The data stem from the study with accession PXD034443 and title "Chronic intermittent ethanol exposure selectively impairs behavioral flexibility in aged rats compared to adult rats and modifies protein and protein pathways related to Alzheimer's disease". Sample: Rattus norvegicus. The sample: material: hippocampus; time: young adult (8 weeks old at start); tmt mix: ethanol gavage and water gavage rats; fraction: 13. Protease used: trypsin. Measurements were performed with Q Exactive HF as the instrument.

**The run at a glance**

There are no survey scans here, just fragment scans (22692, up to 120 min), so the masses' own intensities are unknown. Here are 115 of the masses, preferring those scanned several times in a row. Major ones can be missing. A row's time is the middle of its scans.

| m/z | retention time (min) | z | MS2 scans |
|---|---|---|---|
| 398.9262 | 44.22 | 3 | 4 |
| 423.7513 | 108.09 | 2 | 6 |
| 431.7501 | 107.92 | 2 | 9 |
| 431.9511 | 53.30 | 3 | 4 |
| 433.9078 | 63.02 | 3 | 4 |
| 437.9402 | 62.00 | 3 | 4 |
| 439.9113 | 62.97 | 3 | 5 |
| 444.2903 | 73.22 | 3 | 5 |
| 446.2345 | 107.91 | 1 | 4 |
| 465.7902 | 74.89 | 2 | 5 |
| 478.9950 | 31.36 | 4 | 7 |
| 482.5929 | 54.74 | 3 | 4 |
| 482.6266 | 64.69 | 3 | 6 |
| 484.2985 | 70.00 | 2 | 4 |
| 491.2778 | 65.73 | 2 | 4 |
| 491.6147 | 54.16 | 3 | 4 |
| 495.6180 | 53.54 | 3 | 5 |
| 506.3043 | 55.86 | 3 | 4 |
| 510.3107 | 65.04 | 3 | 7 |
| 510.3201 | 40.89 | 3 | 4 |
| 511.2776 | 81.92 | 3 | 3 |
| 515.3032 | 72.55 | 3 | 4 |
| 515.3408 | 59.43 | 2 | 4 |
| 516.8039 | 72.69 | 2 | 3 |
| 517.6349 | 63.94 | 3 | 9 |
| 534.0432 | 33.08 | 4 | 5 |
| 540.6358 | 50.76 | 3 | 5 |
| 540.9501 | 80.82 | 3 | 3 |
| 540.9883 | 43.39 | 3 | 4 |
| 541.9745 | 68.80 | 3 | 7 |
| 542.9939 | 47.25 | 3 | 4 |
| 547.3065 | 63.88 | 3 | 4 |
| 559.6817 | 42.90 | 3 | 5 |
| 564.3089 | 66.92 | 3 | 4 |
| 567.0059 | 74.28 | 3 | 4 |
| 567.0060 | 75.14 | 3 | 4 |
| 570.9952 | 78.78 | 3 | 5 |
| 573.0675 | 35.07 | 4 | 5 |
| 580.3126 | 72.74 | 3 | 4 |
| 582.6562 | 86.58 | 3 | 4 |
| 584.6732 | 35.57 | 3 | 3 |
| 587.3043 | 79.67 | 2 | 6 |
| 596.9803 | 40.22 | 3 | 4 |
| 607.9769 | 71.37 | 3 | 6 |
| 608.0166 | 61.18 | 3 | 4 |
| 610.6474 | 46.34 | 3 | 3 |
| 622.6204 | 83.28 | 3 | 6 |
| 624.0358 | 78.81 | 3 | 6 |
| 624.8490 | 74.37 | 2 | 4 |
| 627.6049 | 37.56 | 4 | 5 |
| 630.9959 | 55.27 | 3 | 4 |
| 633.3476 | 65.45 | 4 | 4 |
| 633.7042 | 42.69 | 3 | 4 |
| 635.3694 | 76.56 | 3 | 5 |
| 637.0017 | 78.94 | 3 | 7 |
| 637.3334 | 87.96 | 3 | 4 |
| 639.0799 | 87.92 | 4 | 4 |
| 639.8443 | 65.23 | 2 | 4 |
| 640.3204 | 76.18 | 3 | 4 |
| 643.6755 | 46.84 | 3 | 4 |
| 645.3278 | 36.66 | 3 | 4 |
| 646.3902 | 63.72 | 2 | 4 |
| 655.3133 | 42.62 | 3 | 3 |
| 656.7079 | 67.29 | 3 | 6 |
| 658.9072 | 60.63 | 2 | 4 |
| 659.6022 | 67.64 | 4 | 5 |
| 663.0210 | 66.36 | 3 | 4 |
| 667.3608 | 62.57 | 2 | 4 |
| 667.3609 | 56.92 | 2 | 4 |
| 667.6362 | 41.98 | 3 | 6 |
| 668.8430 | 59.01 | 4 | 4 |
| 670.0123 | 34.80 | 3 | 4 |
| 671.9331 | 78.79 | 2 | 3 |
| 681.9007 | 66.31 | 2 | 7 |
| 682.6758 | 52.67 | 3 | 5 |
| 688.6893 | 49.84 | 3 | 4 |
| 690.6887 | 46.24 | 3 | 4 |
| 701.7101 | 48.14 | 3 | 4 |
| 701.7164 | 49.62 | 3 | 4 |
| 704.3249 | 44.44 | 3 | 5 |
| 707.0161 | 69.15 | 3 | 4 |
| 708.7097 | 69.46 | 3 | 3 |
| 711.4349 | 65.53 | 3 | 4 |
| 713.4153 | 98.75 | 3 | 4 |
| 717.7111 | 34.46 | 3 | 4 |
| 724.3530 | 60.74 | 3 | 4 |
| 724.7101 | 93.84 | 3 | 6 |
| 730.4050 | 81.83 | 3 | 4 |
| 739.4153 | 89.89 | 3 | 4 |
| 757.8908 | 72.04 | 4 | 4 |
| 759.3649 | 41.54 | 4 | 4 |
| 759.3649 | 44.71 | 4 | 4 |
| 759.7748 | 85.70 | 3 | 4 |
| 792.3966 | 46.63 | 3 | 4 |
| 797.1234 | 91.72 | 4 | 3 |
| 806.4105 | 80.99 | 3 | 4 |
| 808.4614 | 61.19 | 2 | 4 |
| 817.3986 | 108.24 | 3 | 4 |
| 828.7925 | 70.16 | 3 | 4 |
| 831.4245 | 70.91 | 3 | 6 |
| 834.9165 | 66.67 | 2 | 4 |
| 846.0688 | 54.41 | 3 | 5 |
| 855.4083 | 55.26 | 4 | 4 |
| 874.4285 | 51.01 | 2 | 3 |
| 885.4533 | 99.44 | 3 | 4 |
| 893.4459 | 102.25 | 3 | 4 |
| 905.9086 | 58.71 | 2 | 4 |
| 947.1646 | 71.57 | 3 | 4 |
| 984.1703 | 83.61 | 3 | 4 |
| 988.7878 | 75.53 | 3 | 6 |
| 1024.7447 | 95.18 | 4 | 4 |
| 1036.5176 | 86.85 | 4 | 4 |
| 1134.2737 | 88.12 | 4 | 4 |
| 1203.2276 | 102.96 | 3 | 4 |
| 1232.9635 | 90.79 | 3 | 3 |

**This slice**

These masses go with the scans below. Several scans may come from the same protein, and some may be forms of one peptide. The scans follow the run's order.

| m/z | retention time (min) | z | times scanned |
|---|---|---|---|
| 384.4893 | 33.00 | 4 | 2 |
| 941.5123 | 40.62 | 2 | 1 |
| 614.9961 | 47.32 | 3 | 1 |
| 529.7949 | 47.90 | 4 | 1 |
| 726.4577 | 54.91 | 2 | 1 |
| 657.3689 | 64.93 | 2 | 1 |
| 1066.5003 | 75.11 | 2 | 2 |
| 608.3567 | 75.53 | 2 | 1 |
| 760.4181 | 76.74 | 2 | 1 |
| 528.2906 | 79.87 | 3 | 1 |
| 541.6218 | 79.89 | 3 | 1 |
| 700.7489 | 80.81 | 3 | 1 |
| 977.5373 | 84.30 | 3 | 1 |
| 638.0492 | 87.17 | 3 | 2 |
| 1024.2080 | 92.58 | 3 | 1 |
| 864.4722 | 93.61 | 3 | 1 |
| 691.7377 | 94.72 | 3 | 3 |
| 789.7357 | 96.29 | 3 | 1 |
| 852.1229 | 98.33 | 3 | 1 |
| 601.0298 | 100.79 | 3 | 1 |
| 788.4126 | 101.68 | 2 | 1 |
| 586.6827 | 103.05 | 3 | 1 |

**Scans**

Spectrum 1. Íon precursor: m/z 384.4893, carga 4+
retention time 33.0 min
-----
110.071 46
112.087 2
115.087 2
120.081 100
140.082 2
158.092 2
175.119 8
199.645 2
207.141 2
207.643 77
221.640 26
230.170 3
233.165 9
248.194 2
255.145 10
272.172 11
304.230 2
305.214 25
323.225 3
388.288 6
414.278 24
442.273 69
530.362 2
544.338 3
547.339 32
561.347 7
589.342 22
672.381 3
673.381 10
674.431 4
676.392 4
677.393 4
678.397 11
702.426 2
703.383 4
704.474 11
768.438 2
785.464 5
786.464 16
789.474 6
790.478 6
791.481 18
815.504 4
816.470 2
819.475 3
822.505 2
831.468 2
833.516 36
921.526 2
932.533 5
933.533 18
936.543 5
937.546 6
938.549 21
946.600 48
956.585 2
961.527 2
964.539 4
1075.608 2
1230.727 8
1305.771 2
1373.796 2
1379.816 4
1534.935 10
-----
Best match: [+304.2071]-HFIEK[+304.2071]PR (prob. 99%)
Protein: NBAS subunit of NRZ tethering complex (Nbas, F1M0U5)
Peak labels: 110.071 [imm(H)] | 112.087 [imm(R-NH3)] | 120.081 [imm(F)] | 158.092 [y1-NH3] | 175.119 [y1] | 221.640 [b1^2+] | 255.145 [y2-NH3] | 272.172 [y2] | 305.214 [cleaved tag] | 414.278 [a1] | 442.273 [b1] | 530.362 [internal K[+304.2071]P] | 547.339 [y6^2+] | 561.347 [a2] | 589.342 [b2] | 674.431 [a3] | 702.426 [b3] | 704.474 [y3] | 815.504 [y4-H2O] | 822.505 [internal FIEK[+304.2071]] | 831.468 [b4] | 833.516 [y4] | 946.600 [y5] | 1534.935 [prec]

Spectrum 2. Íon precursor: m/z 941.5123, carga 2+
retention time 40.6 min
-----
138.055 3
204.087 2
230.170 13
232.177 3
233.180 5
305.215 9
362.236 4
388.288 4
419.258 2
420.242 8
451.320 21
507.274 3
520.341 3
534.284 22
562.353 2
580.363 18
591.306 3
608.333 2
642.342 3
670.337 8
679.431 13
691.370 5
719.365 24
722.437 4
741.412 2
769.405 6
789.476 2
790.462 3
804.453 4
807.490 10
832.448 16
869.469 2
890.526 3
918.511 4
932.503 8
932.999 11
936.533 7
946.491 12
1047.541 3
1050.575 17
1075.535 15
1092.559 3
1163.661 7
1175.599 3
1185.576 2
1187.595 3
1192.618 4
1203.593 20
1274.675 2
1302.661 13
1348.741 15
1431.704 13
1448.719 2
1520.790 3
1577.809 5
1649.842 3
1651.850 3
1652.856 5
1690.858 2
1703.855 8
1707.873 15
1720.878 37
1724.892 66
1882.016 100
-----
Best match: [+304.2071]-GGDGQINEQVEK[+304.2071] (prob. 99%)
Protein: Peroxisomal membrane protein PEX14 (Pex14, Q642G4)
Peak labels: 305.215 [cleaved tag] | 362.236 [b1] | 419.258 [b2] | 451.320 [y1] | 534.284 [b3] | 562.353 [y2-H2O] | 580.363 [y2] | 591.306 [b4] | 679.431 [y3] | 691.370 [a5] | 719.365 [b5] | 789.476 [y4-H2O] | 790.462 [y4-NH3] | 804.453 [a6] | 807.490 [y4] | 832.448 [b6] | 932.503 [prec-H2O^2+] | 932.999 [prec-NH3^2+] | 936.533 [y5] | 946.491 [b7] | 1047.541 [a8] | 1050.575 [y6] | 1075.535 [b8] | 1163.661 [y7] | 1175.599 [a9] | 1185.576 [b9-H2O] | 1203.593 [b9] | 1302.661 [b10] | 1348.741 [y9] | 1431.704 [b11] | 1520.790 [y11] | 1882.016 [prec]

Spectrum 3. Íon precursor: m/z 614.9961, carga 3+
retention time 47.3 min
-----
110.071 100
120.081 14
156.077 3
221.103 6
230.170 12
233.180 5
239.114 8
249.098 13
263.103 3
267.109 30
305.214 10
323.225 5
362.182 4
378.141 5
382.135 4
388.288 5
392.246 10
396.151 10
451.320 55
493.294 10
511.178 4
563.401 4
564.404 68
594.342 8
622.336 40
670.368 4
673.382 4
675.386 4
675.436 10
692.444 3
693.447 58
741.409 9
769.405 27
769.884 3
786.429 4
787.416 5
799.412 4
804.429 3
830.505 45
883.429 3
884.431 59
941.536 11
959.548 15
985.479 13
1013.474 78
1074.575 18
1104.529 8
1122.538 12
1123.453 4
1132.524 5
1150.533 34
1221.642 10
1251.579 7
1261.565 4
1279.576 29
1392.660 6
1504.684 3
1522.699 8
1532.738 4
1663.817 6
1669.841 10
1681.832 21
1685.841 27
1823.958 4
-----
Best match: [+304.2071]-STEFN[+0.9840]EHELK[+304.2071] (prob. 99%)
Protein: Visinin-like protein 1 (Vsnl1, P62762)
Peak labels: 110.071 [imm(H)] | 120.081 [imm(F)] | 239.114 [internal EH-CO] | 249.098 [internal EH-H2O] | 263.103 [internal FN[+0.9840]] | 267.109 [internal EH] | 305.214 [cleaved tag] | 378.141 [internal EHE-H2O] | 382.135 [internal N[+0.9840]EH] | 392.246 [b1] | 396.151 [internal EHE] | 451.320 [y1] | 493.294 [b2] | 511.178 [internal N[+0.9840]EHE] | 564.404 [y2] | 594.342 [a3] | 622.336 [b3] | 675.436 [y3-H2O] | 693.447 [y3] | 741.409 [a4] | 769.405 [b4] | 830.505 [y4] | 884.431 [b5] | 941.536 [y5-H2O] | 959.548 [y5] | 985.479 [a6] | 1013.474 [b6] | 1074.575 [y6] | 1122.538 [a7] | 1132.524 [b7-H2O] | 1150.533 [b7] | 1221.642 [y7] | 1251.579 [a8] | 1261.565 [b8-H2O] | 1279.576 [b8] | 1392.660 [b9]

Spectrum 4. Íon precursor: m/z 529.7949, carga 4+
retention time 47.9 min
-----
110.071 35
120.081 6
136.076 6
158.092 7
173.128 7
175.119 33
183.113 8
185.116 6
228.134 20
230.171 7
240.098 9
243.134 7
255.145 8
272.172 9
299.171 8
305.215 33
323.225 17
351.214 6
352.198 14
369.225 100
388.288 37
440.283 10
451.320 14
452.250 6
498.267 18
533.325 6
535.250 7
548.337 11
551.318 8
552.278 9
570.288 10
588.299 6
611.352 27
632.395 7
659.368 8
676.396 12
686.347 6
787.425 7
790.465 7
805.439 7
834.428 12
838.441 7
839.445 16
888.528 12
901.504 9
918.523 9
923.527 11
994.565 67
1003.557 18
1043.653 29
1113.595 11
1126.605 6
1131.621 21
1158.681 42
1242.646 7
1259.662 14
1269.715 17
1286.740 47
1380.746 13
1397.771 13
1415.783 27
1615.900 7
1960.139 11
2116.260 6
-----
Best match: LNATTSLEQDK[+304.2071]IEPPR (prob. 99%)
Protein: Wolframin ER transmembrane glycoprotein (Wfs1, E9PT53)
Peak labels: 158.092 [y1-NH3] | 175.119 [y1] | 185.116 [y3^2+] | 228.134 [b2] | 243.134 [internal LE] | 255.145 [y2-NH3] | 272.172 [y2] | 299.171 [b3] | 305.215 [cleaved tag] | 351.214 [y3-H2O] | 352.198 [y3-NH3] | 369.225 [y3] | 498.267 [y4] | 548.337 [internal DK[+304.2071]] | 570.288 [b6-H2O] | 588.299 [b6] | 611.352 [y5] | 676.396 [internal QDK[+304.2071]] | 790.465 [internal DK[+304.2071]IE] | 805.439 [internal EQDK[+304.2071]] | 1043.653 [y6] | 1158.681 [y7] | 1269.715 [y8-NH3] | 1286.740 [y8] | 1397.771 [y9-H2O] | 1415.783 [y9] | 1615.900 [y11]

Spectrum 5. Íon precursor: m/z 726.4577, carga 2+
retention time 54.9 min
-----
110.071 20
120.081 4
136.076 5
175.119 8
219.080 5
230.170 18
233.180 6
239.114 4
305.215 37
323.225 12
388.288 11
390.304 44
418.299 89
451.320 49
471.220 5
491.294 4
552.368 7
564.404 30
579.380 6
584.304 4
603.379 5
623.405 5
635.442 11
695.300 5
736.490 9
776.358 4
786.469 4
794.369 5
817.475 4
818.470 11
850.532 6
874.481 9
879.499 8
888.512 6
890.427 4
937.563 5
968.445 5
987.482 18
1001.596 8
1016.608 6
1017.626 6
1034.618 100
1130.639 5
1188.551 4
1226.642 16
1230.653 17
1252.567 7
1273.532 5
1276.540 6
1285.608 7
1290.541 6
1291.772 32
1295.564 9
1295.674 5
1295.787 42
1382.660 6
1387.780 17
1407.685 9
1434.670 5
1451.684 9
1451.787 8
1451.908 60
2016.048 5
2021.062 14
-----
Best match: [+304.2071]-IPSNTALK[+304.2071] (prob. 99%)
Protein: Ubiquitin carboxyl-terminal hydrolase (Usp33, F1LPJ7)
Peak labels: 305.215 [cleaved tag] | 390.304 [a1] | 418.299 [b1] | 451.320 [y1] | 471.220 [internal PSNTA] | 564.404 [y2] | 584.304 [internal PSNTAL] | 635.442 [y3] | 736.490 [y4] | 817.475 [b5] | 850.532 [y5] | 888.512 [b6] | 937.563 [y6] | 1001.596 [b7] | 1016.608 [y7-H2O] | 1034.618 [y7] | 1451.908 [prec]

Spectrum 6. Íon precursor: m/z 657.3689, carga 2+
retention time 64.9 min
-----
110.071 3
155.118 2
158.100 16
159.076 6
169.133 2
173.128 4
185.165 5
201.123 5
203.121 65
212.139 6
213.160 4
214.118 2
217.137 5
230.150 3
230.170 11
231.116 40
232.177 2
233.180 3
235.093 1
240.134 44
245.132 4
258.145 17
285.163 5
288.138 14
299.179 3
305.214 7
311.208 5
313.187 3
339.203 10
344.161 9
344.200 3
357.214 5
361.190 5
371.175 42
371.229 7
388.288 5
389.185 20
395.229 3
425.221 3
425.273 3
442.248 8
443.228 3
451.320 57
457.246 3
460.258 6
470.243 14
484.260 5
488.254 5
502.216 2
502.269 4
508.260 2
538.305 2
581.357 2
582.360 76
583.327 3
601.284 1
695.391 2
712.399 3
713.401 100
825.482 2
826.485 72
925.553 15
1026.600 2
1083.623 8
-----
Best match: MVGTVIMMK[+304.2071] (prob. 99%)
Protein: Visinin-like protein 1 (Vsnl1, P62762)
Peak labels: 159.076 [internal GT] | 173.128 [internal TV-CO] | 185.165 [internal VI-CO] | 201.123 [internal TV] | 203.121 [a2] | 213.160 [internal VI] | 217.137 [internal IM-CO] | 231.116 [b2] | 240.134 [internal VGT-H2O] | 245.132 [internal IM] | 258.145 [internal VGT] | 288.138 [b3] | 305.214 [cleaved tag] | 344.200 [internal VIM] | 357.214 [internal VGTV] | 361.190 [a4] | 371.175 [b4-H2O] | 371.229 [internal GTVI] | 389.185 [b4] | 451.320 [y1] | 460.258 [a5] | 470.243 [b5-H2O] | 488.254 [b5] | 582.360 [y2] | 583.327 [b6-H2O] | 695.391 [y3-H2O] | 713.401 [y3] | 826.485 [y4] | 925.553 [y5] | 1026.600 [y6] | 1083.623 [y7]

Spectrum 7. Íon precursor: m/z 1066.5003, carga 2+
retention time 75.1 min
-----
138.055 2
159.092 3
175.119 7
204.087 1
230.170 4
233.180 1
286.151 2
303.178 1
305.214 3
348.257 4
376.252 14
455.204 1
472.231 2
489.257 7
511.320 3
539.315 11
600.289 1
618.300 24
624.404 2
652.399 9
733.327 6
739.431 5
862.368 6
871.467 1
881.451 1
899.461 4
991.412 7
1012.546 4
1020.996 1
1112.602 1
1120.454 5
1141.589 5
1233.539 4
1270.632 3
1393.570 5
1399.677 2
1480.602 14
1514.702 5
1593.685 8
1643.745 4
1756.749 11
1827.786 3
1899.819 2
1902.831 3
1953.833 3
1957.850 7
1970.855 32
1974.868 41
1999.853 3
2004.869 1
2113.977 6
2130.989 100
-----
Best match: [+304.2071]-AYLSC[+57.0215]LEEEDEWQR (prob. 99%)
Protein: Coiled-coil domain-containing protein 127 (Ccdc127, Q6PEB9)
Peak labels: 159.092 [imm(W)] | 175.119 [y1] | 286.151 [y2-NH3] | 303.178 [y2] | 305.214 [cleaved tag] | 348.257 [a1] | 376.252 [b1] | 472.231 [y3-NH3] | 489.257 [y3] | 511.320 [a2] | 539.315 [b2] | 600.289 [y4-H2O] | 618.300 [y4] | 624.404 [a3] | 652.399 [b3] | 733.327 [y5] | 739.431 [b4] | 862.368 [y6] | 871.467 [a5] | 881.451 [b5-H2O] | 899.461 [b5] | 991.412 [y7] | 1012.546 [b6] | 1120.454 [y8] | 1141.589 [b7] | 1233.539 [y9] | 1270.632 [b8] | 1393.570 [y10] | 1399.677 [b9] | 1480.602 [y11] | 1514.702 [b10] | 1593.685 [y12] | 1643.745 [b11] | 1756.749 [y13]

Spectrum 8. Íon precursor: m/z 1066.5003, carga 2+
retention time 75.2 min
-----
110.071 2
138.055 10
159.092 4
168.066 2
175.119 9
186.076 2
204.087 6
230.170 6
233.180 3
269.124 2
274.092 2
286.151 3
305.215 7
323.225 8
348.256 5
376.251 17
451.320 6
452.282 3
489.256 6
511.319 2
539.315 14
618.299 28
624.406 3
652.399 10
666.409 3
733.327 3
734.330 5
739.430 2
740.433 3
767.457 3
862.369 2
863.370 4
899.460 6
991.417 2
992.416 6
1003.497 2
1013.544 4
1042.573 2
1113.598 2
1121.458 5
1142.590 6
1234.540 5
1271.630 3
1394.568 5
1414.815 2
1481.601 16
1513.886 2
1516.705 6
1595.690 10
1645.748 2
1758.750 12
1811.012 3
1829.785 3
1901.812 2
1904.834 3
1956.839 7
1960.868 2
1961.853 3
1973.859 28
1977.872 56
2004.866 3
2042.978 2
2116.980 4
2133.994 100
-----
The same precursor as scan 7 and at about the same time. Shared peaks include that scan's b4, b5, y1, y3, y4, y5, y6 and y7.
Best match: [+304.2071]-AYLSC[+57.0215]LEEEDEWQR (prob. 99%)
Protein: Coiled-coil domain-containing protein 127 (Ccdc127, Q6PEB9)
Peak labels: 159.092 [imm(W)] | 175.119 [y1] | 286.151 [y2-NH3] | 305.215 [cleaved tag] | 348.256 [a1] | 376.251 [b1] | 489.256 [y3] | 511.319 [a2] | 539.315 [b2] | 618.299 [y4] | 624.406 [a3] | 652.399 [b3] | 733.327 [y5] | 739.430 [b4] | 862.369 [y6] | 899.460 [b5] | 991.417 [y7]

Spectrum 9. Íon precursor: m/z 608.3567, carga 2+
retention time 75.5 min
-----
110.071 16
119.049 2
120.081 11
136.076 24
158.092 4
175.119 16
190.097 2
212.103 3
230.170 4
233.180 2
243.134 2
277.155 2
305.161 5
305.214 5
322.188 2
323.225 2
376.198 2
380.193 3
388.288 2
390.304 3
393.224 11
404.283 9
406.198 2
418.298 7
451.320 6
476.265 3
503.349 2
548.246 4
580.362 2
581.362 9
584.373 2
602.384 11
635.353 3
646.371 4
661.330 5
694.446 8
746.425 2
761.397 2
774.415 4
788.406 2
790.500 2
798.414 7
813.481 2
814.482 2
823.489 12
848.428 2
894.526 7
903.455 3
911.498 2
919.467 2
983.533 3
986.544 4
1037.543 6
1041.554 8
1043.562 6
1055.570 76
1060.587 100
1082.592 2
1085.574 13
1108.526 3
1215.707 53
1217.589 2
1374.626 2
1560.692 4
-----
Best match: [+304.2071]-LYLEAFR (prob. 99%)
Protein: Golgi brefeldin A resistant guanine nucleotide exchange factor 1 (Gbf1, F1M8X9)
Peak labels: 120.081 [imm(F)] | 136.076 [imm(Y)] | 158.092 [y1-NH3] | 175.119 [y1] | 305.161 [y2-NH3] | 305.214 [cleaved tag] | 322.188 [y2] | 376.198 [y3-NH3] | 390.304 [a1] | 393.224 [y3] | 406.198 [internal YLE] | 418.298 [b1] | 581.362 [b2] | 635.353 [y5] | 694.446 [b3] | 798.414 [y6] | 823.489 [b4] | 894.526 [b5] | 1215.707 [prec]

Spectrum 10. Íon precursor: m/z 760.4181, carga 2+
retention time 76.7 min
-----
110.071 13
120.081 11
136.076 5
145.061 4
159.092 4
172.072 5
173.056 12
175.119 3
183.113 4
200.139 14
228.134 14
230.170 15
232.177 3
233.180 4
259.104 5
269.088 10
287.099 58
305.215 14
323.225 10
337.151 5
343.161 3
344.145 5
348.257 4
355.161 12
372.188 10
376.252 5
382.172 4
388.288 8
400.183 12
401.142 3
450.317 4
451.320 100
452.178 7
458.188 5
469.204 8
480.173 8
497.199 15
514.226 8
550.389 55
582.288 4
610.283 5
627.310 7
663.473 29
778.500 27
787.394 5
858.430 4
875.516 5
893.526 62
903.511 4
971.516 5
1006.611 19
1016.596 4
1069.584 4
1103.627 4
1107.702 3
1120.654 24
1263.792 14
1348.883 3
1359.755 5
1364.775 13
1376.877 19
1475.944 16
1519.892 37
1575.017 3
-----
Best match: DGNINIDDLVK[+304.2071] (prob. 99%)
Protein: Mitochondrial proton/calcium exchanger protein (Letm1, Q5XIN6)
Peak labels: 145.061 [a2] | 172.072 [internal GN] | 173.056 [b2] | 200.139 [internal NI-CO] | 228.134 [internal NI] | 259.104 [a3] | 269.088 [b3-H2O] | 287.099 [b3] | 305.215 [cleaved tag] | 343.161 [internal NID] | 344.145 [internal IDD] | 372.188 [a4] | 382.172 [b4-H2O] | 400.183 [b4] | 451.320 [y1] | 458.188 [internal NIDD] | 497.199 [b5-NH3] | 514.226 [b5] | 550.389 [y2] | 610.283 [b6-NH3] | 627.310 [b6] | 663.473 [y3] | 778.500 [y4] | 875.516 [y5-H2O] | 893.526 [y5] | 1006.611 [y6] | 1103.627 [y7-NH3] | 1120.654 [y7]

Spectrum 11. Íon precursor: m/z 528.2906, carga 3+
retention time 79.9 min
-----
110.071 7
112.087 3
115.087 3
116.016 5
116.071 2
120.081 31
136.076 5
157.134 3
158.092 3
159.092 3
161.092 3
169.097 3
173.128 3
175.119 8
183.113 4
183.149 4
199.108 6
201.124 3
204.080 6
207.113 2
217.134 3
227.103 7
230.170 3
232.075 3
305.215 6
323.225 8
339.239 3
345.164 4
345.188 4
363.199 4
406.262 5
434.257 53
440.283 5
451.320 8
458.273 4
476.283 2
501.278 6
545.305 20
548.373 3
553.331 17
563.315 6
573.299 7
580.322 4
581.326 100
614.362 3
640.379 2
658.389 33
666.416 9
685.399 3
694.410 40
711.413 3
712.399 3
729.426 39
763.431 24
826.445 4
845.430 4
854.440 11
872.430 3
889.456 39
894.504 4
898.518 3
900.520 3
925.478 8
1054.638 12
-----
Best match: [+304.2071]-EFIC[+57.0215]ALS[-18.0106]ITSR (prob. 85%)
Protein: Visinin-like protein 1 (Vsnl1, P62762)
Peak labels: 112.087 [imm(R-NH3)] | 120.081 [imm(F)] | 158.092 [y1-NH3] | 175.119 [y1] | 183.113 [internal LS[-18.0106]] | 204.080 [internal C[+57.0215]A-CO] | 232.075 [internal C[+57.0215]A] | 305.215 [cleaved tag] | 345.188 [y3-H2O] | 363.199 [y3] | 406.262 [a1] | 434.257 [b1] | 458.273 [y4-H2O] | 476.283 [y4] | 545.305 [y5] | 553.331 [a2] | 563.315 [b2-H2O] | 581.326 [b2] | 640.379 [y6-H2O] | 658.389 [y6] | 666.416 [a3] | 694.410 [b3] | 711.413 [y7-H2O] | 712.399 [y7-NH3] | 729.426 [y7] | 826.445 [a4] | 854.440 [b4] | 872.430 [y8-NH3] | 889.456 [y8] | 925.478 [b5]

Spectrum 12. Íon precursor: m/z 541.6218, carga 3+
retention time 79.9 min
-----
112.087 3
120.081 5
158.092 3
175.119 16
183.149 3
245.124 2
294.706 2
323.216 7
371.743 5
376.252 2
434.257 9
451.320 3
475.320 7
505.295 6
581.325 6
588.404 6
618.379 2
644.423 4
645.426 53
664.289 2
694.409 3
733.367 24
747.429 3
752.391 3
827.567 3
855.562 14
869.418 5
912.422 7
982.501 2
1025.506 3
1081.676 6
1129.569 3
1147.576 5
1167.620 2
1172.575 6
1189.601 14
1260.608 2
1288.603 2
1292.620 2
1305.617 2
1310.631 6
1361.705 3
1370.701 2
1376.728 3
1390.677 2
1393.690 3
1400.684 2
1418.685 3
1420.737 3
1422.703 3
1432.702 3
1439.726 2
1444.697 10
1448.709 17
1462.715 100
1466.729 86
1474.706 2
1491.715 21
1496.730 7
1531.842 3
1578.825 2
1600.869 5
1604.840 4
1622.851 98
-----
Best match: no confident match

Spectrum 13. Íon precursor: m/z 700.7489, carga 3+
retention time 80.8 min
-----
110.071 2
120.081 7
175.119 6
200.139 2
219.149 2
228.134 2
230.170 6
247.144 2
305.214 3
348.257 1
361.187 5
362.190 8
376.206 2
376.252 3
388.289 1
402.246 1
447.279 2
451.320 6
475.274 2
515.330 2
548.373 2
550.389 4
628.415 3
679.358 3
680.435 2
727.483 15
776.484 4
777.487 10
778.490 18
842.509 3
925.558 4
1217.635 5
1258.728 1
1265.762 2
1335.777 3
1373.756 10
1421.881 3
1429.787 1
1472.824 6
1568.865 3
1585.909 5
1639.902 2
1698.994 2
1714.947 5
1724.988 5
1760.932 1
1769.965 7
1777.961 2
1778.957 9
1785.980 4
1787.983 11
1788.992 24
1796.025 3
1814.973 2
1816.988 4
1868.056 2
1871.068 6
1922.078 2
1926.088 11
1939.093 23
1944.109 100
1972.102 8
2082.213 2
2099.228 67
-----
Best match: [+304.2071]-ASSEFK[+304.2071]DVLLNLR (prob. 99%)
Protein: Wolframin ER transmembrane glycoprotein (Wfs1, E9PT53)
Peak labels: 120.081 [imm(F)] | 175.119 [y1] | 305.214 [cleaved tag] | 348.257 [a1] | 376.252 [b1] | 402.246 [y3] | 515.330 [y4] | 628.415 [y5] | 679.358 [b4] | 727.483 [y6] | 842.509 [y7] | 1258.728 [b6] | 1373.756 [b7] | 1421.881 [y9] | 1472.824 [b8] | 1585.909 [b9] | 1698.994 [b10] | 1724.988 [y12] | 1796.025 [b11-NH3]

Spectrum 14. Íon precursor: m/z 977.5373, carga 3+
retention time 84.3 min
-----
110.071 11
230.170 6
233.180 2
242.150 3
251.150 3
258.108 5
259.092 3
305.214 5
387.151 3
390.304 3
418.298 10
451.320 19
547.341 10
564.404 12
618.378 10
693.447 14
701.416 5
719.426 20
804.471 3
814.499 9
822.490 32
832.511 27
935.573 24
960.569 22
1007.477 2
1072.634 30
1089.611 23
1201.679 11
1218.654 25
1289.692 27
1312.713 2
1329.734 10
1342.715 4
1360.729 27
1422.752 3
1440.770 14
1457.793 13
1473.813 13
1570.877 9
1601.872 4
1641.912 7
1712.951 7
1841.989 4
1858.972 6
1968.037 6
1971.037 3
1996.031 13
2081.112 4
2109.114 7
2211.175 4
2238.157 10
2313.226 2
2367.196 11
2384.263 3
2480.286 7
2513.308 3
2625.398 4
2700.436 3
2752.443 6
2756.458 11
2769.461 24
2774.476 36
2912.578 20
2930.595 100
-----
Best match: [+304.2071]-LEATLQEEAAIQQEHLEELK[+304.2071] (prob. 99%)
Protein: Mitochondrial proton/calcium exchanger protein (Letm1, Q5XIN6)
Peak labels: 110.071 [imm(H)] | 242.150 [internal LQ] | 251.150 [internal HL] | 258.108 [internal QE] | 259.092 [internal EE] | 305.214 [cleaved tag] | 387.151 [internal QEE] | 390.304 [a1] | 418.298 [b1] | 451.320 [y1] | 547.341 [b2] | 564.404 [y2] | 618.378 [b3] | 693.447 [y3] | 701.416 [b4-H2O] | 719.426 [b4] | 804.471 [y4-H2O] | 814.499 [b5-H2O] | 822.490 [y4] | 832.511 [b5] | 935.573 [y5] | 960.569 [b6] | 1072.634 [y6] | 1089.611 [b7] | 1201.679 [y7] | 1218.654 [b8] | 1289.692 [b9] | 1312.713 [y8-NH3] | 1329.734 [y8] | 1342.715 [b10-H2O] | 1360.729 [b10] | 1440.770 [y9-NH3] | 1457.793 [y9] | 1473.813 [b11] | 1570.877 [y10] | 1601.872 [b12] | 1641.912 [y11] | 1712.951 [y12] | 1841.989 [y13] | 1858.972 [b14] | 1968.037 [a15] | 1971.037 [y14] | 1996.031 [b15] | 2081.112 [a16] | 2109.114 [b16] | 2238.157 [b17] | 2313.226 [y17] | 2367.196 [b18] | 2384.263 [y18] | 2480.286 [b19] | 2513.308 [y19] | 2930.595 [prec]

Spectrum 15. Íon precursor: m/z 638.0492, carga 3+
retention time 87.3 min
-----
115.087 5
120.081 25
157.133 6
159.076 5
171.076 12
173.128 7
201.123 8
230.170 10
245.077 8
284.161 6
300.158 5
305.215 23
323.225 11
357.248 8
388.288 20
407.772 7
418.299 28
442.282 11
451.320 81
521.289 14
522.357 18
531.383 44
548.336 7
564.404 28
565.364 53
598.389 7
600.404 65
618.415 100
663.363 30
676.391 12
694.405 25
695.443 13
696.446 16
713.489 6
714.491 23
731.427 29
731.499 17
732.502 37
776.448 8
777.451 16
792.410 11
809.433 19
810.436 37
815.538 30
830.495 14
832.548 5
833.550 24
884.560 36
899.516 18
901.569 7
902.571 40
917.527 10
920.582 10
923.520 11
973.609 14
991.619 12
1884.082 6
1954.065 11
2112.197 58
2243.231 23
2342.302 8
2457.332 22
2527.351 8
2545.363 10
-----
Best match: [+304.2071]-LISLTSALDENK[+304.2071] (prob. 99%)
Protein: Mitochondrial proton/calcium exchanger protein (Letm1, Q5XIN6)
Peak labels: 300.158 [internal ALD] | 305.215 [cleaved tag] | 418.299 [b1] | 451.320 [y1] | 531.383 [b2] | 548.336 [y2-NH3] | 565.364 [y2] | 600.404 [b3-H2O] | 618.415 [b3] | 676.391 [y3-H2O] | 694.405 [y3] | 713.489 [b4-H2O] | 731.499 [b4] | 792.410 [y4-NH3] | 809.433 [y4] | 832.548 [b5] | 901.569 [b6-H2O]

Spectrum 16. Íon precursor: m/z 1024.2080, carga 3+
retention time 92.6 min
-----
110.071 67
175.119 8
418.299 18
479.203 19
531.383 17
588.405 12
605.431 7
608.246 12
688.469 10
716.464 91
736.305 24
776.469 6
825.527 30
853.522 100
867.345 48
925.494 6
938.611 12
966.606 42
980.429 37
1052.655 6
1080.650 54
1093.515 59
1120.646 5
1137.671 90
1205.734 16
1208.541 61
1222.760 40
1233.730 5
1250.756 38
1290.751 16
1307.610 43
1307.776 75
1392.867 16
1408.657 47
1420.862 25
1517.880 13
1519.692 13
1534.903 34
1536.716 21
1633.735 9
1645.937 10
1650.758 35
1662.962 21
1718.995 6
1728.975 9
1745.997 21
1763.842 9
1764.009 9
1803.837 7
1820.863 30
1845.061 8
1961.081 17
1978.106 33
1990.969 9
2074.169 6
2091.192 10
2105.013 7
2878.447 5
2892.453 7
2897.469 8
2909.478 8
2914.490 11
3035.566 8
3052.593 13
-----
Best match: [+304.2071]-LIGQHLNGLGLNQTVDLLMQESGC[+57.0215]R (prob. 99%)
Protein: WD repeat-containing protein 26 (Wdr26, A0A8L2Q1C0)
Peak labels: 110.071 [imm(H)] | 175.119 [y1] | 418.299 [b1] | 479.203 [y4] | 531.383 [b2] | 588.405 [b3] | 608.246 [y5] | 688.469 [a4] | 716.464 [b4] | 736.305 [y6] | 825.527 [a5] | 853.522 [b5] | 867.345 [y7] | 938.611 [a6] | 966.606 [b6] | 980.429 [y8] | 1052.655 [a7] | 1080.650 [b7] | 1093.515 [y9] | 1120.646 [b8-NH3] | 1137.671 [b8] | 1208.541 [y10] | 1222.760 [a9] | 1233.730 [b9-NH3] | 1250.756 [b9] | 1290.751 [b10-NH3] | 1307.610 [y11] | 1307.776 [b10] | 1392.867 [a11] | 1408.657 [y12] | 1420.862 [b11] | 1517.880 [b12-NH3] | 1519.692 [y13-NH3] | 1534.903 [b12] | 1536.716 [y13] | 1633.735 [y14-NH3] | 1645.937 [b13-NH3] | 1650.758 [y14] | 1662.962 [b13] | 1745.997 [b14-H2O] | 1763.842 [y15] | 1764.009 [b14] | 1803.837 [y16-NH3] | 1820.863 [y16] | 1845.061 [b15-H2O] | 1961.081 [b16-NH3] | 1978.106 [b16] | 1990.969 [y18] | 2074.169 [b17-NH3] | 2091.192 [b17] | 2105.013 [y19]

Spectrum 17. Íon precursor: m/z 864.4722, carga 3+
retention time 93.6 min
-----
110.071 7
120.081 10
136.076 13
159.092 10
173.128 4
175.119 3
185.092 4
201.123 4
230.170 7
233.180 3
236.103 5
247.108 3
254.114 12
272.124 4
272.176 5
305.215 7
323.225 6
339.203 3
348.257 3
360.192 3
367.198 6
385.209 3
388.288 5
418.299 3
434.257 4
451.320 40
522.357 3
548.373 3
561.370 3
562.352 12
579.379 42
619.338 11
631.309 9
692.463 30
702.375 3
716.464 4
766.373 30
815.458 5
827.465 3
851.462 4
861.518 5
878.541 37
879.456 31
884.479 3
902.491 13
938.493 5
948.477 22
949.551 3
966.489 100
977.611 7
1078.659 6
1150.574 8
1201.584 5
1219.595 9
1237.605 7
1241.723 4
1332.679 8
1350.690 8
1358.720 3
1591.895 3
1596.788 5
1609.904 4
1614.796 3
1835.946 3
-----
Best match: [+304.2071]-EGQM[+15.9949]LSPSSLYTVWLQK[+304.2071] (prob. 99%)
Protein: NBAS subunit of NRZ tethering complex (Nbas, F1M0U5)
Peak labels: 136.076 [imm(Y)] | 159.092 [imm(W)] | 173.128 [internal LS-CO] | 185.092 [internal SP] | 201.123 [internal LS] | 254.114 [internal SPS-H2O] | 272.124 [internal SPS] | 305.215 [cleaved tag] | 385.209 [internal LSPS] | 434.257 [b1] | 451.320 [y1] | 561.370 [y2-H2O] | 562.352 [y2-NH3] | 579.379 [y2] | 619.338 [b3] | 692.463 [y3] | 702.375 [b4-CH4SO] | 766.373 [b4] | 815.458 [b5-CH4SO] | 851.462 [a5] | 861.518 [y4-NH3] | 878.541 [y4] | 879.456 [b5] | 902.491 [b6-CH4SO] | 938.493 [a6] | 948.477 [b6-H2O] | 966.489 [b6] | 977.611 [y5] | 1078.659 [y6] | 1150.574 [b8] | 1219.595 [b9-H2O] | 1237.605 [b9] | 1241.723 [y7] | 1332.679 [b10-H2O] | 1350.690 [b10] | 1596.788 [b12-H2O] | 1614.796 [b12] | 1835.946 [b14-CH4SO]

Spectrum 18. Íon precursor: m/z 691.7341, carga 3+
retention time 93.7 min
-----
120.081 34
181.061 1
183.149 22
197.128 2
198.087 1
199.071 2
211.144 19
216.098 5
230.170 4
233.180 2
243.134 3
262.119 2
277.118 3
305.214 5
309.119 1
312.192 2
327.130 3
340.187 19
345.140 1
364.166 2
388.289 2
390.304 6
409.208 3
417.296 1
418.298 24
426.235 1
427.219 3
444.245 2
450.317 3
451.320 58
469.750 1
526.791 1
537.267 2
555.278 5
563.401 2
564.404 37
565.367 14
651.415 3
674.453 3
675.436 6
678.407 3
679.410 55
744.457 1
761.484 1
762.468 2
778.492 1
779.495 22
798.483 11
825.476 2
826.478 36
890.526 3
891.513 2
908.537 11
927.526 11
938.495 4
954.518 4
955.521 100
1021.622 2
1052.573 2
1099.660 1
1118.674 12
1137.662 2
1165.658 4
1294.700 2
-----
Best match: [+304.2071]-IFNFEPLESQIK[+304.2071] (prob. 99%)
Protein: Ubiquitin-like modifier activating enzyme 6 (Uba6, A0ABK0LTY5)
Peak labels: 120.081 [imm(F)] | 183.149 [internal PL-CO] | 198.087 [internal SQ-H2O] | 211.144 [internal PL] | 216.098 [internal SQ] | 243.134 [internal LE] | 262.119 [internal FN] | 277.118 [internal FE] | 305.214 [cleaved tag] | 327.130 [internal ESQ-H2O] | 340.187 [internal EPL] | 345.140 [internal ESQ] | 390.304 [a1] | 418.298 [b1] | 427.219 [internal PLES] | 451.320 [y1] | 555.278 [internal PLESQ] | 564.404 [y2] | 565.367 [b2] | 651.415 [a3] | 674.453 [y3-H2O] | 675.436 [y3-NH3] | 679.410 [b3] | 761.484 [y4-H2O] | 762.468 [y4-NH3] | 779.495 [y4] | 798.483 [a4] | 826.478 [b4] | 890.526 [y5-H2O] | 891.513 [y5-NH3] | 908.537 [y5] | 927.526 [a5] | 938.495 [b5-NH3] | 955.521 [b5] | 1021.622 [y6] | 1052.573 [b6] | 1118.674 [y7] | 1137.662 [a7] | 1165.658 [b7] | 1294.700 [b8]

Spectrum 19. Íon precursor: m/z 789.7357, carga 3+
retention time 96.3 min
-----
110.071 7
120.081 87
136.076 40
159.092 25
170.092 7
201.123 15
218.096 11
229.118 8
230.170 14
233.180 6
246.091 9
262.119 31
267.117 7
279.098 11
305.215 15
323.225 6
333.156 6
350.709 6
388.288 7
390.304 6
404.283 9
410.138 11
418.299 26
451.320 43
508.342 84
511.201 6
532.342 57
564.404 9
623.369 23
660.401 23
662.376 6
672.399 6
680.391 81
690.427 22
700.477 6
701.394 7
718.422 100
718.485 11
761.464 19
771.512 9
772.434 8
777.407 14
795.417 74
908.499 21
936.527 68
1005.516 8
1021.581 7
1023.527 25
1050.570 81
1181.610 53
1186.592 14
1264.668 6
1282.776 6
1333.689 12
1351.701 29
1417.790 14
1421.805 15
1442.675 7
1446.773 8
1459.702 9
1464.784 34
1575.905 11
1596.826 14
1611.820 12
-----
Best match: [+304.2071]-LNWAFNMYDLDGDGK[+304.2071] (prob. 99%)
Protein: Visinin-like protein 1 (Vsnl1, P62762)
Peak labels: 120.081 [imm(F)] | 136.076 [imm(Y)] | 159.092 [imm(W)] | 201.123 [internal DL-CO] | 218.096 [internal NM-CO] | 229.118 [internal DL] | 246.091 [internal NM] | 262.119 [internal FN] | 279.098 [internal YD] | 305.215 [cleaved tag] | 333.156 [internal AFN] | 390.304 [a1] | 410.138 [internal MYD] | 418.299 [b1] | 451.320 [y1] | 508.342 [y2] | 532.342 [b2] | 623.369 [y3] | 662.376 [y4-H2O] | 680.391 [y4] | 690.427 [a3] | 701.394 [b3-NH3] | 718.422 [b3] | 772.434 [b4-NH3] | 777.407 [y5-H2O] | 795.417 [y5] | 908.499 [y6] | 936.527 [b5] | 1005.516 [y7-H2O] | 1023.527 [y7] | 1050.570 [b6] | 1181.610 [b7] | 1186.592 [y8] | 1442.675 [b9-NH3] | 1459.702 [b9]

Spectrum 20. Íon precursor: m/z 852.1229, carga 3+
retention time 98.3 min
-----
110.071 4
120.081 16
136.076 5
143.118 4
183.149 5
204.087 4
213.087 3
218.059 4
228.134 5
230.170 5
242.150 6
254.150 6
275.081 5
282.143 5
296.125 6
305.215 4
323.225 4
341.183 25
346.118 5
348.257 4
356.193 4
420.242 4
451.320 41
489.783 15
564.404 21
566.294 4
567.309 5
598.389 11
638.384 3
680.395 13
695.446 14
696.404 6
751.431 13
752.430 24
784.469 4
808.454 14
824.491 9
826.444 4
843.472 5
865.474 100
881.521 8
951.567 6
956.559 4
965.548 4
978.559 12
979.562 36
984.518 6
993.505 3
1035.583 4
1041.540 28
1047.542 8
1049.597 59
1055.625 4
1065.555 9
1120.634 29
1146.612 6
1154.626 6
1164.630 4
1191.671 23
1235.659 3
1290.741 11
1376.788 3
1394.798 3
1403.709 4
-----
Best match: LQNLNIFLVGC[+57.0215]GAIGC[+57.0215]EMLK[+304.2071] (prob. 99%)
Protein: Ubiquitin-like modifier activating enzyme 6 (Uba6, A0ABK0LTY5)
Peak labels: 120.081 [imm(F)] | 242.150 [b2] | 275.081 [internal GC[+57.0215]G] | 305.215 [cleaved tag] | 346.118 [internal GC[+57.0215]GA] | 356.193 [b3] | 451.320 [y1] | 564.404 [y2] | 566.294 [b5-NH3] | 695.446 [y3] | 696.404 [b6] | 824.491 [y4] | 826.444 [b7-NH3] | 843.472 [b7] | 956.559 [b8] | 984.518 [y5] | 1041.540 [y6] | 1055.625 [b9] | 1154.626 [y7]

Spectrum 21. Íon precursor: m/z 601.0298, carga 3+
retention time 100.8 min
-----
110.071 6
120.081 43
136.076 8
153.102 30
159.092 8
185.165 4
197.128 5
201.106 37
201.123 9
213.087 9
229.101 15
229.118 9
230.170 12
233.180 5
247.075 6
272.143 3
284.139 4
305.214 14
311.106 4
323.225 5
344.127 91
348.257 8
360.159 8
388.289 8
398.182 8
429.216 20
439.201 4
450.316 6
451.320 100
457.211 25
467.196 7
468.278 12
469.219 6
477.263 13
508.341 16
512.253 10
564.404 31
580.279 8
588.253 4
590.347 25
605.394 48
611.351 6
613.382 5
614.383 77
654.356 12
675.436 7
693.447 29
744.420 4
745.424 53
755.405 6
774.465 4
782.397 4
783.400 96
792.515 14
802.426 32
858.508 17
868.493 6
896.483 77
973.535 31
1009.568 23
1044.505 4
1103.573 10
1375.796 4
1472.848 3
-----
Best match: [+304.2071]-YWELLVELK[+304.2071] (prob. 99%)
Protein: Coiled-coil domain-containing protein 127 (Ccdc127, Q6PEB9)
Peak labels: 136.076 [imm(Y)] | 159.092 [imm(W)] | 305.214 [cleaved tag] | 429.216 [internal WEL] | 451.320 [y1] | 468.278 [b1] | 564.404 [y2] | 654.356 [b2] | 675.436 [y3-H2O] | 693.447 [y3] | 755.405 [a3] | 783.400 [b3] | 792.515 [y4] | 868.493 [a4] | 896.483 [b4] | 1009.568 [b5]

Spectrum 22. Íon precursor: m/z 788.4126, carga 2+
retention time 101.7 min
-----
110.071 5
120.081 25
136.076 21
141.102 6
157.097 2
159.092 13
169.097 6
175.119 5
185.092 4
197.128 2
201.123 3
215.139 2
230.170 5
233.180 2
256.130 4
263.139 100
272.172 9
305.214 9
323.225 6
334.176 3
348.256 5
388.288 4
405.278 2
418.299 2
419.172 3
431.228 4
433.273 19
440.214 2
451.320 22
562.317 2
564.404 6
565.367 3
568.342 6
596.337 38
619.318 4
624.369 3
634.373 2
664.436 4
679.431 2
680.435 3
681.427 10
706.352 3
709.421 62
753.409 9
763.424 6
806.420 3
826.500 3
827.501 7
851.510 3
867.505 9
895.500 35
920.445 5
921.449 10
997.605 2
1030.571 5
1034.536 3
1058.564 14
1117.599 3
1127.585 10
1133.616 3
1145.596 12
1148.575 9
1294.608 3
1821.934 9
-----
Best match: [+304.2071]-QYIWYSPAPF (prob. 99%)
Protein: NBAS subunit of NRZ tethering complex (Nbas, F1M0U5)
Peak labels: 120.081 [imm(F)] | 136.076 [imm(Y)] | 141.102 [internal PA-CO] | 157.097 [internal SP-CO] | 159.092 [imm(W)] | 169.097 [internal PA] | 185.092 [internal SP] | 256.130 [internal SPA] | 263.139 [y2] | 305.214 [cleaved tag] | 334.176 [y3] | 405.278 [a1] | 431.228 [y4] | 433.273 [b1] | 568.342 [a2] | 596.337 [b2] | 681.427 [a3] | 709.421 [b3] | 867.505 [a4] | 895.500 [b4] | 1030.571 [a5] | 1058.564 [b5] | 1117.599 [a6] | 1127.585 [b6-H2O] | 1145.596 [b6]

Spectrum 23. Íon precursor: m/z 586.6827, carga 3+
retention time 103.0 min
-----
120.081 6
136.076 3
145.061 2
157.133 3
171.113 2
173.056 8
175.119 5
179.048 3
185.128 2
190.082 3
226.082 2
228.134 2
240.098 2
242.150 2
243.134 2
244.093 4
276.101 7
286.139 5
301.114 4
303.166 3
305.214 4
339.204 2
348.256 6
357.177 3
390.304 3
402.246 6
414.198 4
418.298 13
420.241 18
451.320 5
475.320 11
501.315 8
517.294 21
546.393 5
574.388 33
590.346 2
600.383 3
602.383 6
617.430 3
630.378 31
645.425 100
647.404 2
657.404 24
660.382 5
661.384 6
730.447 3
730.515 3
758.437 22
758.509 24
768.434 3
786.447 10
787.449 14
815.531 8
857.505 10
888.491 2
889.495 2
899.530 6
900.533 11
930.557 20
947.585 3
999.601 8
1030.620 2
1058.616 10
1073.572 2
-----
Best match: [+304.2071]-DPLQVLEGVVGAVR via the M+2 peak (prob. 99%)
Protein: NBAS subunit of NRZ tethering complex (Nbas, F1M0U5)
Peak labels: 175.119 [y1] | 228.134 [internal VGA] | 286.139 [internal EGV] | 305.214 [cleaved tag] | 339.204 [internal PLQ] | 402.246 [y4] | 420.241 [b1] | 501.315 [y5] | 517.294 [b2] | 600.383 [y6] | 602.383 [a3] | 630.378 [b3] | 657.404 [y7] | 660.382 [y13-NH3^2+] | 730.447 [a4] | 758.437 [b4] | 768.434 [y8-H2O] | 786.447 [y8] | 787.449 [y8 M+1] | 857.505 [b5] | 899.530 [y9] | 900.533 [y9 M+1]

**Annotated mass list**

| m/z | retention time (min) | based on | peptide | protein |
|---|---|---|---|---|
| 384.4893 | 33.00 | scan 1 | [+304.2071]-HFIEK[+304.2071]PR | Nbas |
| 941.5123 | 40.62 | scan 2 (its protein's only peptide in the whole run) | [+304.2071]-GGDGQINEQVEK[+304.2071] | Pex14 (rests on one peptide) |
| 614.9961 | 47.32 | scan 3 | [+304.2071]-STEFN[+0.9840]EHELK[+304.2071] | Vsnl1 |
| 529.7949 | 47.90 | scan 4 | LNATTSLEQDK[+304.2071]IEPPR | Wfs1 |
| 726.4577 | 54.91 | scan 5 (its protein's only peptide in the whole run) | [+304.2071]-IPSNTALK[+304.2071] | Usp33 (rests on one peptide) |
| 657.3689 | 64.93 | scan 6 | MVGTVIMMK[+304.2071] | Vsnl1 |
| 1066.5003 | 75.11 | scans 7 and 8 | [+304.2071]-AYLSC[+57.0215]LEEEDEWQR | Ccdc127 |
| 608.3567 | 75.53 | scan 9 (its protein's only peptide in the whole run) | [+304.2071]-LYLEAFR | Gbf1 (rests on one peptide) |
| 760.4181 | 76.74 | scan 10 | DGNINIDDLVK[+304.2071] | Letm1 |
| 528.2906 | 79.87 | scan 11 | [+304.2071]-EFIC[+57.0215]ALS[-18.0106]ITSR | Vsnl1 |
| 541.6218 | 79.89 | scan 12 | not assigned | - |
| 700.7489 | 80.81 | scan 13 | [+304.2071]-ASSEFK[+304.2071]DVLLNLR | Wfs1 |
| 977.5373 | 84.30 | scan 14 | [+304.2071]-LEATLQEEAAIQQEHLEELK[+304.2071] | Letm1 |
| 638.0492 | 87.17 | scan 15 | [+304.2071]-LISLTSALDENK[+304.2071] | Letm1 |
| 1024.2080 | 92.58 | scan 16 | [+304.2071]-LIGQHLNGLGLNQTVDLLMQESGC[+57.0215]R | Wdr26 |
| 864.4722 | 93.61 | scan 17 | [+304.2071]-EGQM[+15.9949]LSPSSLYTVWLQK[+304.2071] | Nbas |
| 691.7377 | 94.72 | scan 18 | [+304.2071]-IFNFEPLESQIK[+304.2071] | Uba6 |
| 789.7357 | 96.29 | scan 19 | [+304.2071]-LNWAFNMYDLDGDGK[+304.2071] | Vsnl1 |
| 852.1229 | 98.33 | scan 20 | LQNLNIFLVGC[+57.0215]GAIGC[+57.0215]EMLK[+304.2071] | Uba6 |
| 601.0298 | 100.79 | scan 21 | [+304.2071]-YWELLVELK[+304.2071] | Ccdc127 |
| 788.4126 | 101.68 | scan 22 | [+304.2071]-QYIWYSPAPF | Nbas |
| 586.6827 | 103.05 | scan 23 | [+304.2071]-DPLQVLEGVVGAVR via the M+2 peak | Nbas |

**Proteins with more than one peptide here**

- Scans 1, 17, 22 and 23: 4 peptides of NBAS subunit of NRZ tethering complex (Nbas, F1M0U5). These scans cover residues 99-108, 1859-1875, 1949-1955 and 2082-2095 of its 2393 residues.
- Scans 3, 6, 11 and 19: 4 peptides of Visinin-like protein 1 (Vsnl1, P62762). These scans cover residues 19-28, 84-94, 101-115 and 131-139 of its 191 residues.
- Scans 4 and 13: 2 peptides of Wolframin ER transmembrane glycoprotein (Wfs1, E9PT53). These scans cover residues 80-95 and 859-871 of its 943 residues.
- Scans 7, 8 and 21: 2 peptides of Coiled-coil domain-containing protein 127 (Ccdc127, Q6PEB9). These scans cover residues 140-153 and 240-248 of its 260 residues.
- Scans 10, 14 and 15: 3 peptides of Mitochondrial proton/calcium exchanger protein (Letm1, Q5XIN6). These scans cover residues 465-484 and 668-690 of its 739 residues.
- Scans 18 and 20: 2 peptides of Ubiquitin-like modifier activating enzyme 6 (Uba6, A0ABK0LTY5). These scans cover residues 560-571 and 722-741 of its 1317 residues.